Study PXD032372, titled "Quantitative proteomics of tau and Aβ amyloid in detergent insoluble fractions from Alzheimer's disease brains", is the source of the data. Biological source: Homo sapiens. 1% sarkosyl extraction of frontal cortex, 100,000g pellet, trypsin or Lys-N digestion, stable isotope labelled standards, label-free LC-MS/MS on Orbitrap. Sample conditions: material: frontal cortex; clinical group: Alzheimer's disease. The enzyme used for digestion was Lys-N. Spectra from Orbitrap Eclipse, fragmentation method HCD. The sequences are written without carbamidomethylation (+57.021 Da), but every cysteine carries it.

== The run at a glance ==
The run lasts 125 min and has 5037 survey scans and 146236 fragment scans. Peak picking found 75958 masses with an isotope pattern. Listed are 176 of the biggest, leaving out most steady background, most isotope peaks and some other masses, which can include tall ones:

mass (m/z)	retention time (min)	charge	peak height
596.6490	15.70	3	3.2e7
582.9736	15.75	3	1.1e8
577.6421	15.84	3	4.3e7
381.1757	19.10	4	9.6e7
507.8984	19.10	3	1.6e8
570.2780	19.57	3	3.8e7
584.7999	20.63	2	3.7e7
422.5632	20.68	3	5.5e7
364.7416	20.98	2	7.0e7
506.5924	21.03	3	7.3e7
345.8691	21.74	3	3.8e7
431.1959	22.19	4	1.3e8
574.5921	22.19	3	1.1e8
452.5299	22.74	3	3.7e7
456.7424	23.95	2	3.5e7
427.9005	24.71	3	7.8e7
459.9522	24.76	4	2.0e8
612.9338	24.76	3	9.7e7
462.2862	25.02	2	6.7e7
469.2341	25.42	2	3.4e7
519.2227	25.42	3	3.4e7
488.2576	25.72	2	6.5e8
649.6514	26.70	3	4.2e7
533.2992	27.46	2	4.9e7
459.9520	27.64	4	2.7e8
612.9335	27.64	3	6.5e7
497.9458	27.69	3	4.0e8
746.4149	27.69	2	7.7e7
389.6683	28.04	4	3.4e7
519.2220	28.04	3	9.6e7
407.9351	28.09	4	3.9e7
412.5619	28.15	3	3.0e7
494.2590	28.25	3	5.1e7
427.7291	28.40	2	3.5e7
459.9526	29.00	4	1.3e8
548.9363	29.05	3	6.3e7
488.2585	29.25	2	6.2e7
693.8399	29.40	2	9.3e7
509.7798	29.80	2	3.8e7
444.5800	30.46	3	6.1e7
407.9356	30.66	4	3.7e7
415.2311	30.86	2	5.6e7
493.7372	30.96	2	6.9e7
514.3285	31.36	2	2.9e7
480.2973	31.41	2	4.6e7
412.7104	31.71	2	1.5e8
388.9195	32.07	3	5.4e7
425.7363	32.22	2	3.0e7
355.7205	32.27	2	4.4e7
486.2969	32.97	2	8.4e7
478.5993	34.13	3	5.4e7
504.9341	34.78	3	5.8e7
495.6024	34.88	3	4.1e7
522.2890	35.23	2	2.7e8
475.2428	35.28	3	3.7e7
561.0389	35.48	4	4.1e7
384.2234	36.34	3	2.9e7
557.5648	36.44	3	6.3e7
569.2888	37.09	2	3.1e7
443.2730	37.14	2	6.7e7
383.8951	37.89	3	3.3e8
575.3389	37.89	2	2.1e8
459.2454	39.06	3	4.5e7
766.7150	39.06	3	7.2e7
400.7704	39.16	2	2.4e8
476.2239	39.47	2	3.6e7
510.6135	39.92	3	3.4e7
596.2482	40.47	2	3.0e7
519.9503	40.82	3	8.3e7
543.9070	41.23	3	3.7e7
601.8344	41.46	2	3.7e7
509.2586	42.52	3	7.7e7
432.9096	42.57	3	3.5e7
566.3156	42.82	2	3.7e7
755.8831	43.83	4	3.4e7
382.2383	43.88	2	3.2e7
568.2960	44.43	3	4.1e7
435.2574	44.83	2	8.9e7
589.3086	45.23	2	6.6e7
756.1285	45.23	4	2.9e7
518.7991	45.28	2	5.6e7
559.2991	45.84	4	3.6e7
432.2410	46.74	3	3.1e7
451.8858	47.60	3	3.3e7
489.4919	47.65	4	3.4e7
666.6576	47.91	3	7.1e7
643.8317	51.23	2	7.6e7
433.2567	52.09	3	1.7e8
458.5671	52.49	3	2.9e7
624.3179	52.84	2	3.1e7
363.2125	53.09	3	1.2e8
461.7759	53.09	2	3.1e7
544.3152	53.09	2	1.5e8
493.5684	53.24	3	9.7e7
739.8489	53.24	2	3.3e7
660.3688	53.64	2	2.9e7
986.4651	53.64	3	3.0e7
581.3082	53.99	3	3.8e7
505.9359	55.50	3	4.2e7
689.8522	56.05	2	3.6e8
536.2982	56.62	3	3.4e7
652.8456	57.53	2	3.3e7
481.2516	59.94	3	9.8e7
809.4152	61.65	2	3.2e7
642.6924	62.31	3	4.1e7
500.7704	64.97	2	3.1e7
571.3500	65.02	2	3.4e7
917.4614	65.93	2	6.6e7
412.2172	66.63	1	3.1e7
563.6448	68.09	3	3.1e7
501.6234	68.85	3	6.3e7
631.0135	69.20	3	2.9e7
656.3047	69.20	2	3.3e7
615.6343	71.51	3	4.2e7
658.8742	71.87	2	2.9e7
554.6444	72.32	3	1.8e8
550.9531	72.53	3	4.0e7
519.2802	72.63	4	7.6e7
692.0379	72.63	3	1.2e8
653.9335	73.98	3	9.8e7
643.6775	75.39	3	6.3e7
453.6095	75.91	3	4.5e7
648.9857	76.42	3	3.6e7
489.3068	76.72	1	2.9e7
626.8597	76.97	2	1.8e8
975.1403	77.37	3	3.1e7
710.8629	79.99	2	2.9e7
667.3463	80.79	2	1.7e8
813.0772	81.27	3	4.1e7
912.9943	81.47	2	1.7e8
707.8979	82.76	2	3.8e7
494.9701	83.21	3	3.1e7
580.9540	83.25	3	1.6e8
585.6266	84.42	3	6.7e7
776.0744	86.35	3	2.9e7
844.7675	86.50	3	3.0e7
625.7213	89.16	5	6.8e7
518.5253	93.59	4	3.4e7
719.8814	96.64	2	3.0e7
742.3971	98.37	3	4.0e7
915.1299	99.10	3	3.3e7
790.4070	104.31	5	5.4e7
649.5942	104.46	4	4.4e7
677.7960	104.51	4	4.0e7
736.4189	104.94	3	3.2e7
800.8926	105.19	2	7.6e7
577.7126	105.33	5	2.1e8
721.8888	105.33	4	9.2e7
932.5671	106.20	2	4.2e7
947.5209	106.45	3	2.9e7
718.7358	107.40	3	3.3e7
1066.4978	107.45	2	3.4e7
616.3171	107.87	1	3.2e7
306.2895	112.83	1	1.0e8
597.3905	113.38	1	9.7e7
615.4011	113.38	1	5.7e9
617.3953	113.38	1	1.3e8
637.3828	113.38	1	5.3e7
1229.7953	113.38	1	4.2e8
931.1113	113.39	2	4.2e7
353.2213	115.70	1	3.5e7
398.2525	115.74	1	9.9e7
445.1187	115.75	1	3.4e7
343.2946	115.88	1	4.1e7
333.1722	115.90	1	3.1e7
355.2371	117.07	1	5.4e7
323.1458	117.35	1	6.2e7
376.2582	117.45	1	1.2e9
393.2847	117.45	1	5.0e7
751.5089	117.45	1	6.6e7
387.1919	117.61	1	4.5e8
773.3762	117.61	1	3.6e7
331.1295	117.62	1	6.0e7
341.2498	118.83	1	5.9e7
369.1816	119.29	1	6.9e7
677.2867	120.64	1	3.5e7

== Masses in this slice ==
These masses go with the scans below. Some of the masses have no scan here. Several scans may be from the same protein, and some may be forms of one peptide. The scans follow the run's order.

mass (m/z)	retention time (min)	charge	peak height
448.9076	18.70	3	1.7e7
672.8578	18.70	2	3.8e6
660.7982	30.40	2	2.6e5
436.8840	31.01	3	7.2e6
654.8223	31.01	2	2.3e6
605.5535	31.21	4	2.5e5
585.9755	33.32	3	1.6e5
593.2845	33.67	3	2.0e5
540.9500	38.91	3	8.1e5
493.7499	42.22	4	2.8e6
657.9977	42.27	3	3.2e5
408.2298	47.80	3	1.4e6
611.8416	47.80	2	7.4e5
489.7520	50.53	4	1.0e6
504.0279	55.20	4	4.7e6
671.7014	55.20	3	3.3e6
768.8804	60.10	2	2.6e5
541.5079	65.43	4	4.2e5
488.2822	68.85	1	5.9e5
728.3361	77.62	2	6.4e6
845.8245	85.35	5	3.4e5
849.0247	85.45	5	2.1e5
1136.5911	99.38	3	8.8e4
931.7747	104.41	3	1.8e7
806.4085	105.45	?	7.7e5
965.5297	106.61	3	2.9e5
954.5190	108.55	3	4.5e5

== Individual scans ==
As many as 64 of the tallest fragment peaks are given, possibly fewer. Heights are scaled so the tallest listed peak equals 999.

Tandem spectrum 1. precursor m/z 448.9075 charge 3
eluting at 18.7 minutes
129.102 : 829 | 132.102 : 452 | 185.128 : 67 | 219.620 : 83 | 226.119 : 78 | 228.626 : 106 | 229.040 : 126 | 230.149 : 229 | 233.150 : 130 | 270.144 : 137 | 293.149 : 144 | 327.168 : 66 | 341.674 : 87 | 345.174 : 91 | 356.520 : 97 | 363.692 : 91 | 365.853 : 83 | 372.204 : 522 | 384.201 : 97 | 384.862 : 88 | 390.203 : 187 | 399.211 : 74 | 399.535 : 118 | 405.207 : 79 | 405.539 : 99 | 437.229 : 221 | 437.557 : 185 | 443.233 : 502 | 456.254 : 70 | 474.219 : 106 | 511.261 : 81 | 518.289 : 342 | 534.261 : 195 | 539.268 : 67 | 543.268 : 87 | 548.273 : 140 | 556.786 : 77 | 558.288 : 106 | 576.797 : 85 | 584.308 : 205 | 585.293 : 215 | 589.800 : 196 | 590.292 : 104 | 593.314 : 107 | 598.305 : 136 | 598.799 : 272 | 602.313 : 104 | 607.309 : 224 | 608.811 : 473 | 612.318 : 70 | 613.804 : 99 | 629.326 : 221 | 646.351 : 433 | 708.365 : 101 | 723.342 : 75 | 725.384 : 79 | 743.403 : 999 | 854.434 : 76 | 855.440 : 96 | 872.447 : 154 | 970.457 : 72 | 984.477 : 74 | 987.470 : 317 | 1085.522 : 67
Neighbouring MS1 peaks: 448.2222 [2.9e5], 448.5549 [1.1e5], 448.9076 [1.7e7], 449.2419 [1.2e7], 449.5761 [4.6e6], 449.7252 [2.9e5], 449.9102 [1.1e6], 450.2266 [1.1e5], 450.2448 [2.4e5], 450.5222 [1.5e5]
First choice: KTKDEPQRETL (very strong, 99%)
Protein: CD9 antigen (CD9, P21926)
Ions assigned: 132.10: y1, 233.15: y2, 518.29: y4, 646.35: y5, 743.40: y6, 372.20: y6++, 872.45: y7, 987.47: y8, 558.29: y9++, 608.81: y10++, 230.15: b2, 602.31: b5, 556.79: b9++, 607.31: b10++, 629.33: y5-NH3, 363.69: y6-NH3++, 854.43: y7-H2O, 228.63: b4-NH3++, 584.31: b5-H2O, 293.15: b5-NH3++, 341.67: b6-NH3++, 405.21: b7-H2O++, 548.27: b9-NH3++, 598.31: b10-H2O++, 598.80: b10-NH3++, 443.23: precursor-NH3+++, 226.12: int. PQ, 345.17: int. TKD, 474.22: int. TKDE, 511.26: int. EPQR

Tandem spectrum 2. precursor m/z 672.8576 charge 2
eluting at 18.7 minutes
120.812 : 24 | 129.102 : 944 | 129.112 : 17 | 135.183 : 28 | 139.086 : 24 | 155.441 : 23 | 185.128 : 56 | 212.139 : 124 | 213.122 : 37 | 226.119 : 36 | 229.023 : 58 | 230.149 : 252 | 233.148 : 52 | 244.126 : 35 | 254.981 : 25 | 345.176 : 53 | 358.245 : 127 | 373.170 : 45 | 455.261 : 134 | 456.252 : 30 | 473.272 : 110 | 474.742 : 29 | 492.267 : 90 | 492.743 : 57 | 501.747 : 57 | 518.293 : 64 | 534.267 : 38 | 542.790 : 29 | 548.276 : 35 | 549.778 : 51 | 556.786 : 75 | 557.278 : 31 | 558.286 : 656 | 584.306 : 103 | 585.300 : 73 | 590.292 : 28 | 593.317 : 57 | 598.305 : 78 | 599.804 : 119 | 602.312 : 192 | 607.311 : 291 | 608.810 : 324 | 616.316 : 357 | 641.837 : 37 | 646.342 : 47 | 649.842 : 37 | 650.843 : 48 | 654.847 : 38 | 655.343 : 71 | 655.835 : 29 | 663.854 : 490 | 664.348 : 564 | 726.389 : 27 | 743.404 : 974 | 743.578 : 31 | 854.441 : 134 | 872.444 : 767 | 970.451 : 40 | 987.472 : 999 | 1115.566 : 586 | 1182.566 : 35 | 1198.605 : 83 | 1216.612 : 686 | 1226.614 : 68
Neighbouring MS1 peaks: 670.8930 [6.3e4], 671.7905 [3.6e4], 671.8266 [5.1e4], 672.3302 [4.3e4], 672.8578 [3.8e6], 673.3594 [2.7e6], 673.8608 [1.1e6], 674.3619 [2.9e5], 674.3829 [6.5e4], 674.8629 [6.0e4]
The same neutral mass as scan 1, in a different charge state and at about the same time. The peaks in common include scan 1's b10++, y2, y4, y6, y7, y8, y9++ and y10++.
First choice: KTKDEPQRETL (very strong, 99%)
Protein: CD9 antigen (CD9, P21926)
Ions assigned: 233.15: y2, 518.29: y4, 743.40: y6, 872.44: y7, 987.47: y8, 1115.57: y9, 558.29: y9++, 1216.61: y10, 608.81: y10++, 230.15: b2, 358.25: b3, 473.27: b4, 602.31: b5, 492.27: b8++, 556.79: b9++, 607.31: b10++, 854.44: y7-H2O, 970.45: y8-NH3, 549.78: y9-NH3++, 1198.61: y10-H2O, 599.80: y10-H2O++, 212.14: b2-H2O, 213.12: b2-NH3, 455.26: b4-H2O, 584.31: b5-H2O, 548.28: b9-NH3++, 598.31: b10-H2O++, 663.85: precursor-H2O++, 664.35: precursor-NH3++, 226.12: int. PQ, 244.13: int. KD, 345.18: int. TKD, 373.17: int. KDE, 129.11: imm(R)

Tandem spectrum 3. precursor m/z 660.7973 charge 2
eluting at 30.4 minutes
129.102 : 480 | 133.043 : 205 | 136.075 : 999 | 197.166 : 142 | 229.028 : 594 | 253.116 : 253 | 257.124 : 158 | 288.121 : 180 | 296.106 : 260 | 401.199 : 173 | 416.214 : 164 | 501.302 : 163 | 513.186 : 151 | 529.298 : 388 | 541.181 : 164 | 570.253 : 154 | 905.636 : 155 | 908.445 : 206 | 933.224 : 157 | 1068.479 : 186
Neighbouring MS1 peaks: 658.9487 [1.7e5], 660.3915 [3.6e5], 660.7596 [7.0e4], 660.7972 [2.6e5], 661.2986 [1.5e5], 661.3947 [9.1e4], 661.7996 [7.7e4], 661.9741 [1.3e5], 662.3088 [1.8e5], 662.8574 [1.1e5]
First choice: KYTQSNSVCYA (weak, 60%); or something unlisted (weak, 40%)
Protein: Bifunctional purine biosynthesis protein ATIC (ATIC, P31939), if the peptide is right
Ions assigned: 253.12: y2, 908.45: b8, 1068.48: b9, 133.04: imm(C(cam)), 136.08: imm(Y)

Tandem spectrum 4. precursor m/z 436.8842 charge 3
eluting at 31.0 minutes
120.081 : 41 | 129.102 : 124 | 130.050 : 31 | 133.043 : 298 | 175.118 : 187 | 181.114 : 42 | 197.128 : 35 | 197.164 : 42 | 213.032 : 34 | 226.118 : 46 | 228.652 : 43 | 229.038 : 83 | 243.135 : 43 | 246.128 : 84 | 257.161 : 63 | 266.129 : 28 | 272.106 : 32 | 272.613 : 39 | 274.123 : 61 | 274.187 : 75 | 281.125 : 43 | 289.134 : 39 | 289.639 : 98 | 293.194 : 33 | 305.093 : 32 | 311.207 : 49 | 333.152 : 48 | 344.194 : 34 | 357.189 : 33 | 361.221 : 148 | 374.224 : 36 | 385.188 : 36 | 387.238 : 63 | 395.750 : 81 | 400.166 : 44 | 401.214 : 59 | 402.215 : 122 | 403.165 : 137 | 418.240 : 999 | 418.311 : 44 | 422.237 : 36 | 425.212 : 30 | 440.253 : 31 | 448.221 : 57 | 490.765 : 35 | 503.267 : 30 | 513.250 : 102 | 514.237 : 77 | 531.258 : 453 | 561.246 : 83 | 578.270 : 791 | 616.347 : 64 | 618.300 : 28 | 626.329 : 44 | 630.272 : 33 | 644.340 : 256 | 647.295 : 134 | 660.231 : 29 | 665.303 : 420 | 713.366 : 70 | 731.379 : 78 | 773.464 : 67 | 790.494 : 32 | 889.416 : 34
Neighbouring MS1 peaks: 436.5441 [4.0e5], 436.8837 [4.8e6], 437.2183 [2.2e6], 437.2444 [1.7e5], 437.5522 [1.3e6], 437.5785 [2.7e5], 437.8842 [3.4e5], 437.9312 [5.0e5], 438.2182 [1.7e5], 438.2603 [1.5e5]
First choice: KCIELSCGSVR (very strong, 99%)
Protein: Sodium/potassium-transporting ATPase subunit alpha-2 (ATP1A2, P50993)
Ions assigned: 175.12: y1, 274.19: y2, 361.22: y3, 181.11: y3++, 418.24: y4, 578.27: y5, 289.64: y5++, 665.30: y6, 333.15: y6++, 289.13: b2, 402.22: b3, 531.26: b4, 266.13: b4++, 644.34: b5, 731.38: b6, 257.16: y2-NH3, 344.19: y3-NH3, 401.21: y4-NH3, 561.25: y5-NH3, 281.13: y5-NH3++, 647.30: y6-H2O, 889.42: y8-H2O, 272.11: b2-NH3, 385.19: b3-NH3, 513.25: b4-H2O, 514.24: b4-NH3, 626.33: b5-H2O, 713.37: b6-H2O, 357.19: b6-H2O++, 374.22: a3, 503.27: a4, 616.35: a5, 243.14: int. IE, 246.13: int. CI-CO, 274.12: int. CI, 305.09: int. SCG, 403.17: int. CIE, 133.04: imm(C(cam))

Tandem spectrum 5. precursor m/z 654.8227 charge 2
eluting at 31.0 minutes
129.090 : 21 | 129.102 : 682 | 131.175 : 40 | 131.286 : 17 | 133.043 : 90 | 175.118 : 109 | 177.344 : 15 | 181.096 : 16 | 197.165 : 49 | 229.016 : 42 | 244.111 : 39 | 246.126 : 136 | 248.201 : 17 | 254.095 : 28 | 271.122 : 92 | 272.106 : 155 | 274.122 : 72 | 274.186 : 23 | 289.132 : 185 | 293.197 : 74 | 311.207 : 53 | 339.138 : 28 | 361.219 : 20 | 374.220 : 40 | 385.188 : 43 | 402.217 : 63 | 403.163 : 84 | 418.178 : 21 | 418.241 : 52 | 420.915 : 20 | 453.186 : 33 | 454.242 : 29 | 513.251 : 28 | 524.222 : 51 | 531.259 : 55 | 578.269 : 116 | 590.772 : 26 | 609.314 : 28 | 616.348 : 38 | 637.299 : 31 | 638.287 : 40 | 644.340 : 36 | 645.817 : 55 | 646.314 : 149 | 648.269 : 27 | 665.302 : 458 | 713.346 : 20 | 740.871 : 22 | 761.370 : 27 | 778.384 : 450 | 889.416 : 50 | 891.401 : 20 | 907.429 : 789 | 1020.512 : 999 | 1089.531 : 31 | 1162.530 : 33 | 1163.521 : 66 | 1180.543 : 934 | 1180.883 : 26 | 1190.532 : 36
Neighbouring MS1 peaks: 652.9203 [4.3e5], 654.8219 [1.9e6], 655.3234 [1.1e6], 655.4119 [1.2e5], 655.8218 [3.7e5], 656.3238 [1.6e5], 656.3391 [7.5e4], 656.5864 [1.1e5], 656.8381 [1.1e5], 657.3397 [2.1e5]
Same neutral mass as scan 4, in a different charge state and at about the same time. Shared peaks include that scan's b4, b5, y1, y2, y3, y4, y5 and y6.
First choice: KCIELSCGSVR (very strong, 99%)
Protein: Sodium/potassium-transporting ATPase subunit alpha-2 (ATP1A2, P50993)
Ions assigned: 175.12: y1, 274.19: y2, 361.22: y3, 418.24: y4, 578.27: y5, 665.30: y6, 778.38: y7, 907.43: y8, 1020.51: y9, 1180.54: y10, 590.77: y10++, 289.13: b2, 402.22: b3, 531.26: b4, 644.34: b5, 891.40: b7, 648.27: y6-NH3, 889.42: y8-H2O, 1162.53: y10-H2O, 1163.52: y10-NH3, 271.12: b2-H2O, 272.11: b2-NH3, 385.19: b3-NH3, 513.25: b4-H2O, 374.22: a3, 616.35: a5, 645.82: precursor-H2O++, 646.31: precursor-NH3++, 246.13: int. CI-CO, 274.12: int. CI, 403.16: int. CIE, 418.18: int. LSCG, 133.04: imm(C(cam))

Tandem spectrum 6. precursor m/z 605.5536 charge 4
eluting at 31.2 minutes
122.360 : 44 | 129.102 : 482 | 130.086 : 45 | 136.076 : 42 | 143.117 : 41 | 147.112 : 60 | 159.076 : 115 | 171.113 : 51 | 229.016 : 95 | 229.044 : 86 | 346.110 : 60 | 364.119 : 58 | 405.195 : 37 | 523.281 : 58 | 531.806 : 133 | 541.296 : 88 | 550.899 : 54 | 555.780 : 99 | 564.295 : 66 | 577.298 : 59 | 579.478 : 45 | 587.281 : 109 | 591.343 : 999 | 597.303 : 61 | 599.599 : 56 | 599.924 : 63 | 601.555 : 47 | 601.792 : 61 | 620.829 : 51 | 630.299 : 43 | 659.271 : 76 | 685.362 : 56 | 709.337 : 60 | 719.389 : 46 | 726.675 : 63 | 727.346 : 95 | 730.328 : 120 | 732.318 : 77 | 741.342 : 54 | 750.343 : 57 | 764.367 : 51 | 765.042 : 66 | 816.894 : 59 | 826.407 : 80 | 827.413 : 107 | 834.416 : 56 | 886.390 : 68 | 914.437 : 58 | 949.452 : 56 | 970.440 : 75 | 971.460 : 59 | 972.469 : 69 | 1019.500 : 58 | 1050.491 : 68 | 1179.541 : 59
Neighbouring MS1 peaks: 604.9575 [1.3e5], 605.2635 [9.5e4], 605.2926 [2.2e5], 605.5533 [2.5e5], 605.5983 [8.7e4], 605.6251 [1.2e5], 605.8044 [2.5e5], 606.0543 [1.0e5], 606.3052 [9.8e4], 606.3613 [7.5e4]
First choice: KLAATGREDQGIETDDEKDSLK (strong, 90%)
Protein: Rab GTPase-activating protein 1-like, isoform 10 (RABGAP1L, B7ZAP0)
Ions assigned: 147.11: y1, 719.39: y6, 834.42: y7, 949.45: y8, 1050.49: y9, 1179.54: y10, 726.68: y20+++, 764.37: y21+++, 564.30: b11++, 620.83: b12++, 685.36: b13++, 129.10: y1-H2O, 130.09: y1-NH3, 555.78: b11-NH3++

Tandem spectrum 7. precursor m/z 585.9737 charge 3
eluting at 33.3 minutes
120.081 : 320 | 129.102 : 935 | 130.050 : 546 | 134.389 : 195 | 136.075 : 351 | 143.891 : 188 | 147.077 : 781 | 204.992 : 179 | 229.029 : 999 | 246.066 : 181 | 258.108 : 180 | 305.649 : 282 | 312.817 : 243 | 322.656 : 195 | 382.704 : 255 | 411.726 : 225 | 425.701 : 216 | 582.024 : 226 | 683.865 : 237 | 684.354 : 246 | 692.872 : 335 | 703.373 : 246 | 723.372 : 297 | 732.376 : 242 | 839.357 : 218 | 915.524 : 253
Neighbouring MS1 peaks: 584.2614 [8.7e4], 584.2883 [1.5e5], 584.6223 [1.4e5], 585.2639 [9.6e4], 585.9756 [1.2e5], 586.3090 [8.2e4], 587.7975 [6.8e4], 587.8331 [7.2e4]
First choice: KNHTEIVFARTSPQQ (strong, 90%)
Protein: Sodium/potassium-transporting ATPase subunit alpha-2 (ATP1A2, P50993)
Ions assigned: 147.08: y1, 305.65: b5++, 723.37: b6, 411.73: b7++, 692.87: b12++, 130.05: y1-NH3, 258.11: y2-NH3, 683.87: b12-H2O++, 684.35: b12-NH3++, 120.08: imm(F)

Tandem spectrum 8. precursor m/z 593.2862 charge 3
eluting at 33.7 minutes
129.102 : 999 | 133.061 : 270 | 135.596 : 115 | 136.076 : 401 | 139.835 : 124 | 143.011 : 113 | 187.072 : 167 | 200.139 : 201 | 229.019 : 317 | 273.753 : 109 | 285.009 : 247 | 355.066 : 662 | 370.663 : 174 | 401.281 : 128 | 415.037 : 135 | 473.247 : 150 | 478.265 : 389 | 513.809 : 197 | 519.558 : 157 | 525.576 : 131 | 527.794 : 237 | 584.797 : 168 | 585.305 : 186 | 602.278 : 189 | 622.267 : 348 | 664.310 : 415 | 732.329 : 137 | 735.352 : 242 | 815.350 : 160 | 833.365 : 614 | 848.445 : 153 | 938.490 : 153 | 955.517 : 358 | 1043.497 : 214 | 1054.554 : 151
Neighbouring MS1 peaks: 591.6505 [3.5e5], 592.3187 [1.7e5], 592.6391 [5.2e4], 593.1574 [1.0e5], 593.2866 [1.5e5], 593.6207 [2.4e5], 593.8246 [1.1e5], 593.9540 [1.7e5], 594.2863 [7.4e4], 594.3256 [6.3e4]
First choice: KADSEASSGPLLDDKASS (strong, 90%)
Protein: SLIT-ROBO Rho GTPase-activating protein 3 (SRGAP3, O43295)
Ions assigned: 622.27: y6, 735.35: y7, 473.25: y9++, 200.14: b2, 602.28: b6, 833.37: b9, 1043.50: b11, 815.35: b9-H2O

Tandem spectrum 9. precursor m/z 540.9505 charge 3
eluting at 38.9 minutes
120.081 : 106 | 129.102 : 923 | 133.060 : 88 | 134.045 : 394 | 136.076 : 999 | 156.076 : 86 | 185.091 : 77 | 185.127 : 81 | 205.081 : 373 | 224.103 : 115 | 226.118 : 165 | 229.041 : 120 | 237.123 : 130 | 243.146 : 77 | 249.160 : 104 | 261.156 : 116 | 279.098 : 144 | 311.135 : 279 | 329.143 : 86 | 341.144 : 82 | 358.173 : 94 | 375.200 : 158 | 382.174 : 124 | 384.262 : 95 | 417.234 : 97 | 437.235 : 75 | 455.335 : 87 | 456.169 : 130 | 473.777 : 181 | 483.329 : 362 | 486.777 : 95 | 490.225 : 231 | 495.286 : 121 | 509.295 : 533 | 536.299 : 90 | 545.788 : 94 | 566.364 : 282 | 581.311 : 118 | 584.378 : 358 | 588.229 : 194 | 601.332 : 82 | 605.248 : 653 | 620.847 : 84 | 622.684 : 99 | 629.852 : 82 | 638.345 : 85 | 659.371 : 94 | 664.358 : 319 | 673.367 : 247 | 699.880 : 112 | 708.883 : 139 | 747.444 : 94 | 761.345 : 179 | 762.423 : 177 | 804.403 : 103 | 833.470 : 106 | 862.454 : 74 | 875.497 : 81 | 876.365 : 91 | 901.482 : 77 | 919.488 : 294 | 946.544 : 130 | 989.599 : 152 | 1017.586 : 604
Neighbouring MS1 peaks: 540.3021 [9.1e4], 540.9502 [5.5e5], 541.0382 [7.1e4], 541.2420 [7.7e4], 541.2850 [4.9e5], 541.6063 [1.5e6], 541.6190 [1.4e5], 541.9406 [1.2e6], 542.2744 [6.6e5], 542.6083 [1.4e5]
First choice: KRSGVAYIAAPSGSAAD (very strong, 99%)
Protein: Bifunctional purine biosynthesis protein ATIC (ATIC, P31939)
Ions assigned: 134.05: y1, 205.08: y2, 762.42: b7, 875.50: b8, 946.54: b9, 473.78: b9++, 1017.59: b10, 509.30: b10++, 601.33: b12++, 629.85: b13++, 673.37: b14++, 708.88: b15++, 620.85: b13-H2O++, 664.36: b14-H2O++, 699.88: b15-H2O++, 329.14: int. PSGS, 136.08: imm(Y)

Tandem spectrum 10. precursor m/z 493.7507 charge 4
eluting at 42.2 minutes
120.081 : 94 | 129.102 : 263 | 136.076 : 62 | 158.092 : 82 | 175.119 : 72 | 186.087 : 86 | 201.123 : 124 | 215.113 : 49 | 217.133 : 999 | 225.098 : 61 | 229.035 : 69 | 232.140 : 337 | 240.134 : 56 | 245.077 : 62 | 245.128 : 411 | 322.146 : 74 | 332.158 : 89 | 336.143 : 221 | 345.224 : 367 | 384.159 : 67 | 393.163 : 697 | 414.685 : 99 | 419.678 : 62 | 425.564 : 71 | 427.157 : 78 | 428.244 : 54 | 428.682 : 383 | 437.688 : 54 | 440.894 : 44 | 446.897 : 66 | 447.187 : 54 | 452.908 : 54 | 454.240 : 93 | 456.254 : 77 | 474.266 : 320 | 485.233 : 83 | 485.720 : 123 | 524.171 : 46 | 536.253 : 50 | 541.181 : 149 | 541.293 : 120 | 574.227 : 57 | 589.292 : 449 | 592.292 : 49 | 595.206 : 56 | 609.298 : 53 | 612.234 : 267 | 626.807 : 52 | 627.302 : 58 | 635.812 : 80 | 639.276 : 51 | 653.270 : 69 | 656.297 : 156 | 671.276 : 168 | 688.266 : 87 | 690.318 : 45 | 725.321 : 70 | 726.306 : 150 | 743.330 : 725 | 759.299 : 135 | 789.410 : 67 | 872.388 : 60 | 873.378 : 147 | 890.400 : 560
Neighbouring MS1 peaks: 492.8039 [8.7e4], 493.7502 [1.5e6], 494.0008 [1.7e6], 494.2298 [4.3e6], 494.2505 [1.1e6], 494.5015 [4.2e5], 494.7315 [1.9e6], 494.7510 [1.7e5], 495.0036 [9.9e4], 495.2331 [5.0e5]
First choice: KEVAM[Oxidation]DDHKLSLDELGR (very strong, 99%)
Protein: Sodium/potassium-transporting ATPase subunit alpha-2 (ATP1A2, P50993)
Ions assigned: 175.12: y1, 232.14: y2, 345.22: y3, 474.27: y4, 589.29: y5, 789.41: y7, 690.32: b6, 592.29: b10++, 635.81: b11++, 158.09: y1-NH3, 215.11: y2-NH3, 456.25: y4-H2O, 240.13: b2-H2O, 626.81: b11-H2O++, 447.19: int. EVAM[Oxidation]

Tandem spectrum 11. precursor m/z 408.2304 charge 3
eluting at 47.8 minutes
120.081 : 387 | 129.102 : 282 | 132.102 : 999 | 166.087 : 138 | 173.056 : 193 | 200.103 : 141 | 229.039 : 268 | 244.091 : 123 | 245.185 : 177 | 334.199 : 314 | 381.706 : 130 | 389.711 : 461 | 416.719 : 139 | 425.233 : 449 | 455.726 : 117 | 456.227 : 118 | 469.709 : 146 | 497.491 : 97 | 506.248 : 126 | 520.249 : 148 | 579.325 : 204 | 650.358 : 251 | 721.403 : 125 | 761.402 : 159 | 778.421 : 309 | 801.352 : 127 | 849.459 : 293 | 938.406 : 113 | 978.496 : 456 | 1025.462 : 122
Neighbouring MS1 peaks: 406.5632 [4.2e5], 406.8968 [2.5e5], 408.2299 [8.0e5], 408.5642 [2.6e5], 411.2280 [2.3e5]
First choice: KEHALAQAELL (very strong, 99%)
Protein: Secretory carrier-associated membrane protein 1 (SCAMP1, O15126)
Ions assigned: 132.10: y1, 245.19: y2, 579.33: b5, 650.36: b6, 778.42: b7, 389.71: b7++, 849.46: b8, 425.23: b8++, 978.50: b9, 761.40: b7-NH3, 416.72: b8-NH3++, 200.10: int. AQ

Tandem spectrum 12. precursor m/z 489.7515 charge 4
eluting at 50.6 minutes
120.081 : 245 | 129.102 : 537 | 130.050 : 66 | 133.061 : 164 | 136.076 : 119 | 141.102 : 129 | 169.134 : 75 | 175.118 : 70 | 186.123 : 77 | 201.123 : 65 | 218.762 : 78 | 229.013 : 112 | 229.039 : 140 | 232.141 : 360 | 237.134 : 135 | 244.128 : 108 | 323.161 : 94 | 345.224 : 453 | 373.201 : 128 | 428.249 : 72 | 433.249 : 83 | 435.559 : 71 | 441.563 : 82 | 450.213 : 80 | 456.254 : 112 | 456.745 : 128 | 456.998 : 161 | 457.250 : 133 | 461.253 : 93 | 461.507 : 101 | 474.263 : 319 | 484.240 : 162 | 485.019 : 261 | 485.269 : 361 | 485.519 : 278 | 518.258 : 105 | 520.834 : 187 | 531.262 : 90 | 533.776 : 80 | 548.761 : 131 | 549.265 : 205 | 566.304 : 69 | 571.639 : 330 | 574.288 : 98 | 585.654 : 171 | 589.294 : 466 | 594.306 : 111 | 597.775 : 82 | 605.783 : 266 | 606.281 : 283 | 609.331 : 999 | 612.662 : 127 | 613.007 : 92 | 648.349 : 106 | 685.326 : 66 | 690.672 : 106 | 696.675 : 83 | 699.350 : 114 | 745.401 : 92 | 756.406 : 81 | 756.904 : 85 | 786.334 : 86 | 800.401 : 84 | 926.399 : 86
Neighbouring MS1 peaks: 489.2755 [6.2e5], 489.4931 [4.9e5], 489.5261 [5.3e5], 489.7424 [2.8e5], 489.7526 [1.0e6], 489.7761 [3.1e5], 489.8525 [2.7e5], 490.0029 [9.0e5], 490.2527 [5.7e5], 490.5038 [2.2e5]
Compared with scan 10, the neutral mass is about 16.00 Da lighter. Recurring here: that scan's y1, y2, y3, y4 and y5.
First choice: KEVAMDDHKLSLDELGR (very strong, 99%)
Protein: Sodium/potassium-transporting ATPase subunit alpha-2 (ATP1A2, P50993)
Ions assigned: 175.12: y1, 232.14: y2, 345.22: y3, 474.26: y4, 589.29: y5, 699.35: y12++, 800.40: y14++, 428.25: b4, 926.40: b8, 456.25: y4-H2O

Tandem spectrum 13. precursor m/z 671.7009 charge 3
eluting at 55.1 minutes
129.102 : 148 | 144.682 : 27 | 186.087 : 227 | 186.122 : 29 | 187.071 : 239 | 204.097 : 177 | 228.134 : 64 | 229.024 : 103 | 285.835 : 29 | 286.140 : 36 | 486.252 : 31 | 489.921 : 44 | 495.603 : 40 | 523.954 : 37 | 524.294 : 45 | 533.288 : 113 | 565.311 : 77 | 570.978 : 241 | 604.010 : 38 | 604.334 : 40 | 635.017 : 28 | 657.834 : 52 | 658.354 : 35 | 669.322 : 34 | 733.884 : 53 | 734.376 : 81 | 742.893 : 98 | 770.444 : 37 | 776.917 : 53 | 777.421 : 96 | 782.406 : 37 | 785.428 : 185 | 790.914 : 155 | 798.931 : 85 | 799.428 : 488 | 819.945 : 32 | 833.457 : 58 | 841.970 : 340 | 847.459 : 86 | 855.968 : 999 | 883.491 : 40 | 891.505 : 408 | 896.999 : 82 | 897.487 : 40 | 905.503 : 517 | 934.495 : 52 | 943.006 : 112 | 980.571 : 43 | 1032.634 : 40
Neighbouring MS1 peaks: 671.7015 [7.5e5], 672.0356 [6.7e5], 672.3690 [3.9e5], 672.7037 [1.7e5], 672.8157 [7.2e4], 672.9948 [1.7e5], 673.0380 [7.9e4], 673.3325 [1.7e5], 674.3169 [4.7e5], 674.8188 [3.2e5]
First choice: KGAPERILDRCSTILVQG (strong, 90%)
Protein: Sodium/potassium-transporting ATPase subunit alpha-2 (ATP1A2, P50993)
Ions assigned: 204.10: y2, 943.01: y17++, 186.12: b2, 980.57: b9, 742.89: b13++, 799.43: b14++, 855.97: b15++, 905.50: b16++, 186.09: y2-H2O, 187.07: y2-NH3, 286.14: y3-NH3, 934.50: y17-NH3++, 733.88: b13-H2O++, 734.38: b13-NH3++, 790.91: b14-NH3++, 847.46: b15-NH3++, 897.00: b16-NH3++, 228.13: int. VQ

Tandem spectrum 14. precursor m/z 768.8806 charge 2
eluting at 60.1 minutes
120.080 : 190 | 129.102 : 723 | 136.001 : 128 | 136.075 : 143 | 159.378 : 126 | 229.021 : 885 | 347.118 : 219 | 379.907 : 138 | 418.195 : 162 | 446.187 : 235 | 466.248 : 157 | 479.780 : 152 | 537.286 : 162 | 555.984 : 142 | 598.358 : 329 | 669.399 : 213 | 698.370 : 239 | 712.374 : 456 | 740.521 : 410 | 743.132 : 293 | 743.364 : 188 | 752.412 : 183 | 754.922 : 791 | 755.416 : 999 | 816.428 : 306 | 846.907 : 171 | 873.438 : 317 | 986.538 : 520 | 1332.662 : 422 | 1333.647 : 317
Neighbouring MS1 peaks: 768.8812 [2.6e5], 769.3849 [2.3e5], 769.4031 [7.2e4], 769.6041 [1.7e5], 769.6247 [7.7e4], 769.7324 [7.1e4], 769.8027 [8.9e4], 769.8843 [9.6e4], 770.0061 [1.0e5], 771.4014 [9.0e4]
First choice: KADIGIAM[Oxidation]GISGSDVS (strong, 90%)
Protein: Sodium/potassium-transporting ATPase subunit alpha-2 (ATP1A2, P50993) (or a close relative)
Ions assigned: 598.36: b6, 669.40: b7, 816.43: b8, 873.44: b9, 986.54: b10, 537.29: b11++, 1332.66: b14, 446.19: y5-H2O

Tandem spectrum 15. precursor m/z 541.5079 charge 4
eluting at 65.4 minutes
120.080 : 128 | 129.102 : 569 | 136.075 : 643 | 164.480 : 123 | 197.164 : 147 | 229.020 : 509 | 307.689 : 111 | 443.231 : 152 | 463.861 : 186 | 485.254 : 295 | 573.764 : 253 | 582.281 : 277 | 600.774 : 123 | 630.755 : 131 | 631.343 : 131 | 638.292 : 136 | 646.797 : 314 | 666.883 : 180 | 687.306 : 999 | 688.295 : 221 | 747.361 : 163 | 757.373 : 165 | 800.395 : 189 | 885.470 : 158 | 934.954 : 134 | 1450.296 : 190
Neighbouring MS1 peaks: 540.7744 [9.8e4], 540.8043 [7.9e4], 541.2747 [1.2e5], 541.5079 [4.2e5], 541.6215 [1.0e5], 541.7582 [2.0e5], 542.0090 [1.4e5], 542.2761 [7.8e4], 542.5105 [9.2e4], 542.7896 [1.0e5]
First choice: KAFTHTAQYDEAISDYFR (strong, 90%)
Protein: Bifunctional purine biosynthesis protein ATIC (ATIC, P31939)
Ions assigned: 485.25: y3, 687.31: y5, 800.40: y6, 885.47: b8, 443.23: b8++, 582.28: b10++, 646.80: b11++, 573.76: b10-NH3++, 638.29: b11-NH3++, 120.08: imm(F), 136.08: imm(Y)

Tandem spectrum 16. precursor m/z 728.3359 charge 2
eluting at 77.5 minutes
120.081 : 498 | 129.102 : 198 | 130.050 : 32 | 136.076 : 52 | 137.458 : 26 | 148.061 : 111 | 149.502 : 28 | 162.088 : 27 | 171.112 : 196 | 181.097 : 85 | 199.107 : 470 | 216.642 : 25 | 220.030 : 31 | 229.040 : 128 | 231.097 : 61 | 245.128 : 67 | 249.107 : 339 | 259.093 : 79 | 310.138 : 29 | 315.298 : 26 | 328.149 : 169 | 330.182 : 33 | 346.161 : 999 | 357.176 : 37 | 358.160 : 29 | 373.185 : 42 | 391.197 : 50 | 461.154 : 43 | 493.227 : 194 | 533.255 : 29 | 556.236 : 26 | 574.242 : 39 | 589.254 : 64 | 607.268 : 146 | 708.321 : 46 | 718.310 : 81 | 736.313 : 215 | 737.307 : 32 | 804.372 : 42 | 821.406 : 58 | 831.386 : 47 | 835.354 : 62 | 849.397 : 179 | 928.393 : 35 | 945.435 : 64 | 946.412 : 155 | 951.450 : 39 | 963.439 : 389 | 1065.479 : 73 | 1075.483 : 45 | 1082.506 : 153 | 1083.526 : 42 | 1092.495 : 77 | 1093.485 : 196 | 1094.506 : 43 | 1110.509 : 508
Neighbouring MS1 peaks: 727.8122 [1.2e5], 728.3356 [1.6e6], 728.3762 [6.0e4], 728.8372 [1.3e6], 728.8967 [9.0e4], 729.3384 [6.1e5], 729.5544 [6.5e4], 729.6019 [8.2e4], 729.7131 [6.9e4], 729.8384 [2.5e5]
First choice: KFDTDELNFPTE (very strong, 99%)
Protein: Sodium/potassium-transporting ATPase subunit alpha-2 (ATP1A2, P50993)
Ions assigned: 148.06: y1, 249.11: y2, 346.16: y3, 493.23: y4, 1065.48: y9, 391.20: b3, 607.27: b5, 736.31: b6, 849.40: b7, 963.44: b8, 1110.51: b9, 130.05: y1-H2O, 231.10: y2-H2O, 328.15: y3-H2O, 373.19: b3-H2O, 589.25: b5-H2O, 831.39: b7-H2O, 945.44: b8-H2O, 946.41: b8-NH3, 1092.50: b9-H2O, 1093.49: b9-NH3, 708.32: a6, 821.41: a7, 1082.51: a9, 171.11: int. PT-CO, 181.10: int. PT-H2O, 199.11: int. PT, 245.13: int. FP, 357.18: int. ELN, 358.16: int. DEL, 461.15: int. DTDE, 120.08: imm(F)

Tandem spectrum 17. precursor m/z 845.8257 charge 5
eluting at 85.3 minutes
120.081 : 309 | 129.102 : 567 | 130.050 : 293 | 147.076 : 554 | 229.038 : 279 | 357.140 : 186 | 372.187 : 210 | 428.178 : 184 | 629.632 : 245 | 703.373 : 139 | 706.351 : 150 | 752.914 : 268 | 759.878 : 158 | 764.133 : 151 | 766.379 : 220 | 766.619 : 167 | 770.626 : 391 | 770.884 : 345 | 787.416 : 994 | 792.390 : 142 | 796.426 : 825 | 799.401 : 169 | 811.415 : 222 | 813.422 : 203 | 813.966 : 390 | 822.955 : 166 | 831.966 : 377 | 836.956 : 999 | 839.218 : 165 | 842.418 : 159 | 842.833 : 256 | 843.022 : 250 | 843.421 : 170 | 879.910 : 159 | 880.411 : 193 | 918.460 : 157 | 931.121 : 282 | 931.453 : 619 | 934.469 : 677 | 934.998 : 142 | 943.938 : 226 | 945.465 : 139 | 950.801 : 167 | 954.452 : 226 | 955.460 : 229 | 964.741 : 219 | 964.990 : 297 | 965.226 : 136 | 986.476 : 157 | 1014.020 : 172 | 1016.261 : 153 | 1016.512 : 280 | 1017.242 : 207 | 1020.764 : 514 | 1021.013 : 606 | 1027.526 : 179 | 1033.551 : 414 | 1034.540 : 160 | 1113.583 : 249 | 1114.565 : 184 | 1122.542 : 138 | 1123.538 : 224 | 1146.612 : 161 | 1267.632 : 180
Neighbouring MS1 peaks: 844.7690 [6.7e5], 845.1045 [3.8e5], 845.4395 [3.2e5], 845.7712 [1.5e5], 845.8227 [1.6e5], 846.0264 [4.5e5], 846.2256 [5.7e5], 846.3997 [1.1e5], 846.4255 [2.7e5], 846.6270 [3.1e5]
First choice: KACVVHGSDLKDMTSEQLDEILKNHTEIVFARTSPQQ (strong, 90%)
Protein: Sodium/potassium-transporting ATPase subunit alpha-2 (ATP1A2, P50993)
Ions assigned: 147.08: y1, 372.19: y3, 787.42: y7, 934.47: y8, 1033.55: y9, 1146.61: y10, 935.00: y16++, 1113.58: y19++, 954.45: b9, 879.91: b16++, 943.94: b17++, 629.63: b17+++, 130.05: y1-NH3, 1016.51: y9-NH3, 842.42: precursor-NH3^5, 120.08: imm(F), 880.41: b16++ M+1, 955.46: b9 M+1

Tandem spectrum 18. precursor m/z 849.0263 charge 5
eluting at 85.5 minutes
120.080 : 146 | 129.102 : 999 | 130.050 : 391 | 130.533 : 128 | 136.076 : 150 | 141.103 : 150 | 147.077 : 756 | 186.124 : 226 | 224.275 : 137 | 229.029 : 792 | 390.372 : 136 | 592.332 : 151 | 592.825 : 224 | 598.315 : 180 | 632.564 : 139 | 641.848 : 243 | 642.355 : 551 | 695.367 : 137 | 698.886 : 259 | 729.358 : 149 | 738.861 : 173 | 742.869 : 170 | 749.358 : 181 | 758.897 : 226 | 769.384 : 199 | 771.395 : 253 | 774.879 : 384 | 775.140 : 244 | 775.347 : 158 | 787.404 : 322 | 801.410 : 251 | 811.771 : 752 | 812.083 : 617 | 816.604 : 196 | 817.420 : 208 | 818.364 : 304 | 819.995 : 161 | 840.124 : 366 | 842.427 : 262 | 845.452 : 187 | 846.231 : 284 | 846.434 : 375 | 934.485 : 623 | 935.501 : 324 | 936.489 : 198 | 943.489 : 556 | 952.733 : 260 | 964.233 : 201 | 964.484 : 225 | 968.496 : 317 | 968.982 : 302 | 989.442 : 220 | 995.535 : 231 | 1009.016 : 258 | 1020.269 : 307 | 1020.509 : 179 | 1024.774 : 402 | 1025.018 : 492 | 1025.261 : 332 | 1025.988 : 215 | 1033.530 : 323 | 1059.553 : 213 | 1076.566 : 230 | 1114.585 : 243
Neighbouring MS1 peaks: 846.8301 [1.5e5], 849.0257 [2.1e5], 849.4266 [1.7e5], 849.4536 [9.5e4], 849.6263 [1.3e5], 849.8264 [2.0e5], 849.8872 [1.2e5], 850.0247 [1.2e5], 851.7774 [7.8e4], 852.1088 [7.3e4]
Compared with scan 17, the neutral mass is about 16.00 Da heavier. Recurring here: that scan's y1, y7, y8 and y9.
First choice: KACVVHGSDLKDM[Oxidation]TSEQLDEILKNHTEIVFARTSPQQ (weak, 60%); or something unlisted (weak, 40%)
Protein: Sodium/potassium-transporting ATPase subunit alpha-2 (ATP1A2, P50993), if the peptide is right
Ions assigned: 147.08: y1, 787.40: y7, 934.49: y8, 1033.53: y9, 695.37: b6, 598.32: b11++, 729.36: b13++, 130.05: y1-NH3, 769.38: y7-H2O, 120.08: imm(F)

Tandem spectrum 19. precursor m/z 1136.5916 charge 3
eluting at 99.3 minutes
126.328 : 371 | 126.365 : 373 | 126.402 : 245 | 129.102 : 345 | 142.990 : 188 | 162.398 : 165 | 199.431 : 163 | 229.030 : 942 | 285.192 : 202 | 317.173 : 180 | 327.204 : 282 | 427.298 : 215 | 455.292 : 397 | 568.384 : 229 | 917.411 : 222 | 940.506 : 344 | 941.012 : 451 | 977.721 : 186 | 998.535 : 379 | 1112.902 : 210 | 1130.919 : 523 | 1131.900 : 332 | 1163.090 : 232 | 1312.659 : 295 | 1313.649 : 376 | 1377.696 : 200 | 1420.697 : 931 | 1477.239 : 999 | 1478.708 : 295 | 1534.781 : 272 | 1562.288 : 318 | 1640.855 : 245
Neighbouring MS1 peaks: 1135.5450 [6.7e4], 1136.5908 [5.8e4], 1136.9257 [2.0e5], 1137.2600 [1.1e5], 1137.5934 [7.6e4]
First choice: KGVGIISEGNETVEDIAARLNIPMSQVNPREA (weak, 60%); or something unlisted (weak, 40%)
Protein: Sodium/potassium-transporting ATPase subunit alpha-2 (ATP1A2, P50993), if the peptide is right
Ions assigned: 940.51: y17++, 1312.66: y24++, 1420.70: y26++, 1477.24: y27++, 1562.29: y29++, 285.19: b3, 568.38: b6, 1130.92: precursor-NH3+++, 327.20: int. GVGI, 941.01: y17++ M+1

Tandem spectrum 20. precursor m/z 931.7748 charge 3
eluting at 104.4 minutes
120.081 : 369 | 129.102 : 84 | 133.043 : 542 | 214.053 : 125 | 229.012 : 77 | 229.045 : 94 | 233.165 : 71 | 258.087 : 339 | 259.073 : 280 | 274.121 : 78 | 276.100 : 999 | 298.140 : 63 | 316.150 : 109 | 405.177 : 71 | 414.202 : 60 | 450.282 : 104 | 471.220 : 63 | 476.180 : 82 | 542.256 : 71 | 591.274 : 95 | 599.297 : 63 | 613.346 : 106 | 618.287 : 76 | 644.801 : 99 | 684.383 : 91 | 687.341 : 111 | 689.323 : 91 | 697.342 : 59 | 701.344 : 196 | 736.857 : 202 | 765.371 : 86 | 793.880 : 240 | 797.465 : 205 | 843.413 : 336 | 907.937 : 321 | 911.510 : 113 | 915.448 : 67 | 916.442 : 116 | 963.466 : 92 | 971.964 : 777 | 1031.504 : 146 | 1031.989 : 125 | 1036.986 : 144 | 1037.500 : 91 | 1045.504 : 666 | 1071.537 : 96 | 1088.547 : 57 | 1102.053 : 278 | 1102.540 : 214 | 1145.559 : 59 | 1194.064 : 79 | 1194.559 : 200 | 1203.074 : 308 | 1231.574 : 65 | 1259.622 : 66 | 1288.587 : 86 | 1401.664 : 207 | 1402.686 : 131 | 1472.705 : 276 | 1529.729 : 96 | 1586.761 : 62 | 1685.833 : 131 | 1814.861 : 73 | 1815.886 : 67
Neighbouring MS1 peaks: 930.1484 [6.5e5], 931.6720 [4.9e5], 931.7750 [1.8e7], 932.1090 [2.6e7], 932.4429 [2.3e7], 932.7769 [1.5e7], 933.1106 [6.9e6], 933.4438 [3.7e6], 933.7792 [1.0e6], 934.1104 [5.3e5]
First choice: KAIHYALNCCGLAGGVEQFISDICP (very strong, 99%)
Protein: CD9 antigen (CD9, P21926)
Ions assigned: 276.10: y2, 450.28: b4, 613.35: b5, 684.38: b6, 797.47: b7, 911.51: b8, 1071.54: b9, 1231.57: b10, 1288.59: b11, 644.80: b11++, 1401.66: b12, 701.34: b12++, 1472.71: b13, 736.86: b13++, 1529.73: b14, 765.37: b14++, 1586.76: b15, 793.88: b15++, 1685.83: b16, 843.41: b16++, 1814.86: b17, 907.94: b17++, 971.96: b18++, 1045.50: b19++, 1102.05: b20++, 1145.56: b21++, 1203.07: b22++, 1259.62: b23++, 963.47: b18-NH3++, 1036.99: b19-NH3++, 1194.06: b22-H2O++, 1194.56: b22-NH3++, 274.12: int. IC, 298.14: int. ISD-H2O, 316.15: int. ISD, 405.18: int. EQF, 476.18: int. SDIC, 120.08: imm(F), 133.04: imm(C(cam))

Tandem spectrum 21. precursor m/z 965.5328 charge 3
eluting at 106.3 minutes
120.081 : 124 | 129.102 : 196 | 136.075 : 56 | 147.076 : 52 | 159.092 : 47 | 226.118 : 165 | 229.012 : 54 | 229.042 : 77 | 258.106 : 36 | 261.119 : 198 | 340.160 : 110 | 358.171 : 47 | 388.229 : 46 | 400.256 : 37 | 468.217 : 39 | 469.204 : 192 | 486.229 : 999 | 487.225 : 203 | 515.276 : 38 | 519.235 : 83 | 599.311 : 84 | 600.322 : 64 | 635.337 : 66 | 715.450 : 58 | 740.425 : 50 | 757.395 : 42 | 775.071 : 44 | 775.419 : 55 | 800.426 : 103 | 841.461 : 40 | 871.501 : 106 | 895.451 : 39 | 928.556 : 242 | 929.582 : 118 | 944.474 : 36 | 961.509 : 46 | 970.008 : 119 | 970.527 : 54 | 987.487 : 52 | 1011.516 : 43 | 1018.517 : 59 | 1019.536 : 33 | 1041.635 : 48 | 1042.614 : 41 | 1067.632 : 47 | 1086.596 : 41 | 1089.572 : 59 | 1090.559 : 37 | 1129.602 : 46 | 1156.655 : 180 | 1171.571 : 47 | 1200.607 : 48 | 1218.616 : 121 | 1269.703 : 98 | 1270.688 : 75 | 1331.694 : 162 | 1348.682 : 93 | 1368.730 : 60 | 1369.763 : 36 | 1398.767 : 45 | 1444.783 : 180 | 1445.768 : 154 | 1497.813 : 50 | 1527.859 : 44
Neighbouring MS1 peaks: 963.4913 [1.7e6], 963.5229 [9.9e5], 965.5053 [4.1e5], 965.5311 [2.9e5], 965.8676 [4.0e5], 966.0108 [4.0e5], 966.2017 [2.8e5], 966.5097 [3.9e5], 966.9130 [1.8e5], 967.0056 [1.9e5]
First choice: KTVASPGVTVEEAVEQIDIGGVTLLRAAA (strong, 90%)
Protein: Bifunctional purine biosynthesis protein ATIC (ATIC, P31939)
Ions assigned: 388.23: y4, 715.45: y7, 928.56: y10, 1041.64: y11, 1156.66: y12, 400.26: b4, 740.43: b8, 635.34: b13++, 1368.73: b14, 1090.56: b22++

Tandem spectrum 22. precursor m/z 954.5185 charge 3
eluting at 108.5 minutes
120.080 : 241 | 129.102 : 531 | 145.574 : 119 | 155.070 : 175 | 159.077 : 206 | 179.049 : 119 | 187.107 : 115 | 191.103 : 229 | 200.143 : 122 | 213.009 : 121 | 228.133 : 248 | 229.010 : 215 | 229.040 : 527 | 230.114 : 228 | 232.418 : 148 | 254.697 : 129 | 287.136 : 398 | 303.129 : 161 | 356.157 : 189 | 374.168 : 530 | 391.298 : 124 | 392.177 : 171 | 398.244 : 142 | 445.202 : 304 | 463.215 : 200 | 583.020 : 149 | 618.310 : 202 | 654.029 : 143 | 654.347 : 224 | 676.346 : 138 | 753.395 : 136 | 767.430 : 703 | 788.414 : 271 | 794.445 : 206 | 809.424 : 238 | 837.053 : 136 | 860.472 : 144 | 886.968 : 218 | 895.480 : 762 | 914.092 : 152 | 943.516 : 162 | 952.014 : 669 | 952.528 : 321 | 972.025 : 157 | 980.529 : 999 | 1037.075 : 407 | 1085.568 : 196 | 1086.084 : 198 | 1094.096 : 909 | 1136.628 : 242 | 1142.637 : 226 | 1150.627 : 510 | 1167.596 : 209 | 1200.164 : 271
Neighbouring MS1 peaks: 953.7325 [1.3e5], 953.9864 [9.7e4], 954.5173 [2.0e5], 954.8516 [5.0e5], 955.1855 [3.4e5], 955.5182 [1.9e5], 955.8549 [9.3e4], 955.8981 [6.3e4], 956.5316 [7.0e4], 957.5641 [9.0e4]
First choice: SVSDKTGLVEFARNLTALGLNLVASGGTA (strong, 90%)
Protein: Bifunctional purine biosynthesis protein ATIC (ATIC, P31939)
Ions assigned: 191.10: y2, 392.18: y5, 463.22: y6, 187.11: b2, 618.31: b6, 788.41: b8, 809.42: b15++, 895.48: b17++, 952.01: b18++, 980.53: b19++, 1037.08: b20++, 1094.10: b21++, 1150.63: b22++, 1200.16: b23++, 230.11: y3-H2O, 287.14: y4-H2O, 374.17: y5-H2O, 445.20: y6-H2O, 886.97: b17-NH3++, 943.52: b18-NH3++, 972.03: b19-NH3++, 1085.57: b21-NH3++, 159.08: int. TG, 228.13: int. NL, 303.13: int. SGGT, 120.08: imm(F)

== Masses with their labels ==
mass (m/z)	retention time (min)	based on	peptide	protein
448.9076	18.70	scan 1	KTKDEPQRETL	CD9
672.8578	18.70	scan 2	KTKDEPQRETL	CD9
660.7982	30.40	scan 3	KYTQSNSVCYA (uncertain)	ATIC, if the peptide is right
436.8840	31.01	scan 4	KCIELSCGSVR	ATP1A2
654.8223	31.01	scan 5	KCIELSCGSVR	ATP1A2
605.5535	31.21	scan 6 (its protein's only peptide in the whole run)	KLAATGREDQGIETDDEKDSLK	RABGAP1L (rests on one peptide)
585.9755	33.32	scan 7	KNHTEIVFARTSPQQ	ATP1A2
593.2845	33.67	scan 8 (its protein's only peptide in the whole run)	KADSEASSGPLLDDKASS	SRGAP3 (rests on one peptide)
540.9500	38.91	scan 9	KRSGVAYIAAPSGSAAD	ATIC
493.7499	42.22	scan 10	KEVAM[Oxidation]DDHKLSLDELGR	ATP1A2
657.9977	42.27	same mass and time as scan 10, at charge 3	KEVAM[Oxidation]DDHKLSLDELGR	ATP1A2
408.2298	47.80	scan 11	KEHALAQAELL	SCAMP1
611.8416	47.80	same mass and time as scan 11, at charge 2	KEHALAQAELL	SCAMP1
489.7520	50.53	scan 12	KEVAMDDHKLSLDELGR	ATP1A2
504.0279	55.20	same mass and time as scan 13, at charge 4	KGAPERILDRCSTILVQG	ATP1A2
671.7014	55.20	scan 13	KGAPERILDRCSTILVQG	ATP1A2
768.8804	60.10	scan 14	KADIGIAM[Oxidation]GISGSDVS	ATP1A2 (or a close relative)
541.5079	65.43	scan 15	KAFTHTAQYDEAISDYFR	ATIC
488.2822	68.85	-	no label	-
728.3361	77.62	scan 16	KFDTDELNFPTE	ATP1A2
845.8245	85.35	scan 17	KACVVHGSDLKDMTSEQLDEILKNHTEIVFARTSPQQ	ATP1A2
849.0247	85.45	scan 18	KACVVHGSDLKDM[Oxidation]TSEQLDEILKNHTEIVFARTSPQQ (uncertain)	ATP1A2, if the peptide is right
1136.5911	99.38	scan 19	KGVGIISEGNETVEDIAARLNIPMSQVNPREA (uncertain)	ATP1A2, if the peptide is right
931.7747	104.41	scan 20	KAIHYALNCCGLAGGVEQFISDICP	CD9
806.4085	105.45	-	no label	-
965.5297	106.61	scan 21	KTVASPGVTVEEAVEQIDIGGVTLLRAAA	ATIC
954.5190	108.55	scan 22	SVSDKTGLVEFARNLTALGLNLVASGGTA	ATIC

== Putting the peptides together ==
- Scans 1, 2 and 20: 2 peptides of CD9 antigen (CD9, P21926). These scans cover residues 133-168 of its 228 residues.
- Scans 4, 5, 7, 10, 12, 13, 14, 16 and 17: 7 peptides of Sodium/potassium-transporting ATPase subunit alpha-2 (ATP1A2, P50993). These scans cover residues 35-51, 456-466, 505-522, 567-578, 658-694 and 724-739 of its 1020 residues. 1 of the peptides could also come from a close relative. Scans 18 and 19 may belong here too.
- Scans 9, 15, 21 and 22: 4 peptides of Bifunctional purine biosynthesis protein ATIC (ATIC, P31939). These scans cover residues 10-38, 108-136, 177-194 and 552-568 of its 592 residues. Scan 3 may belong here too.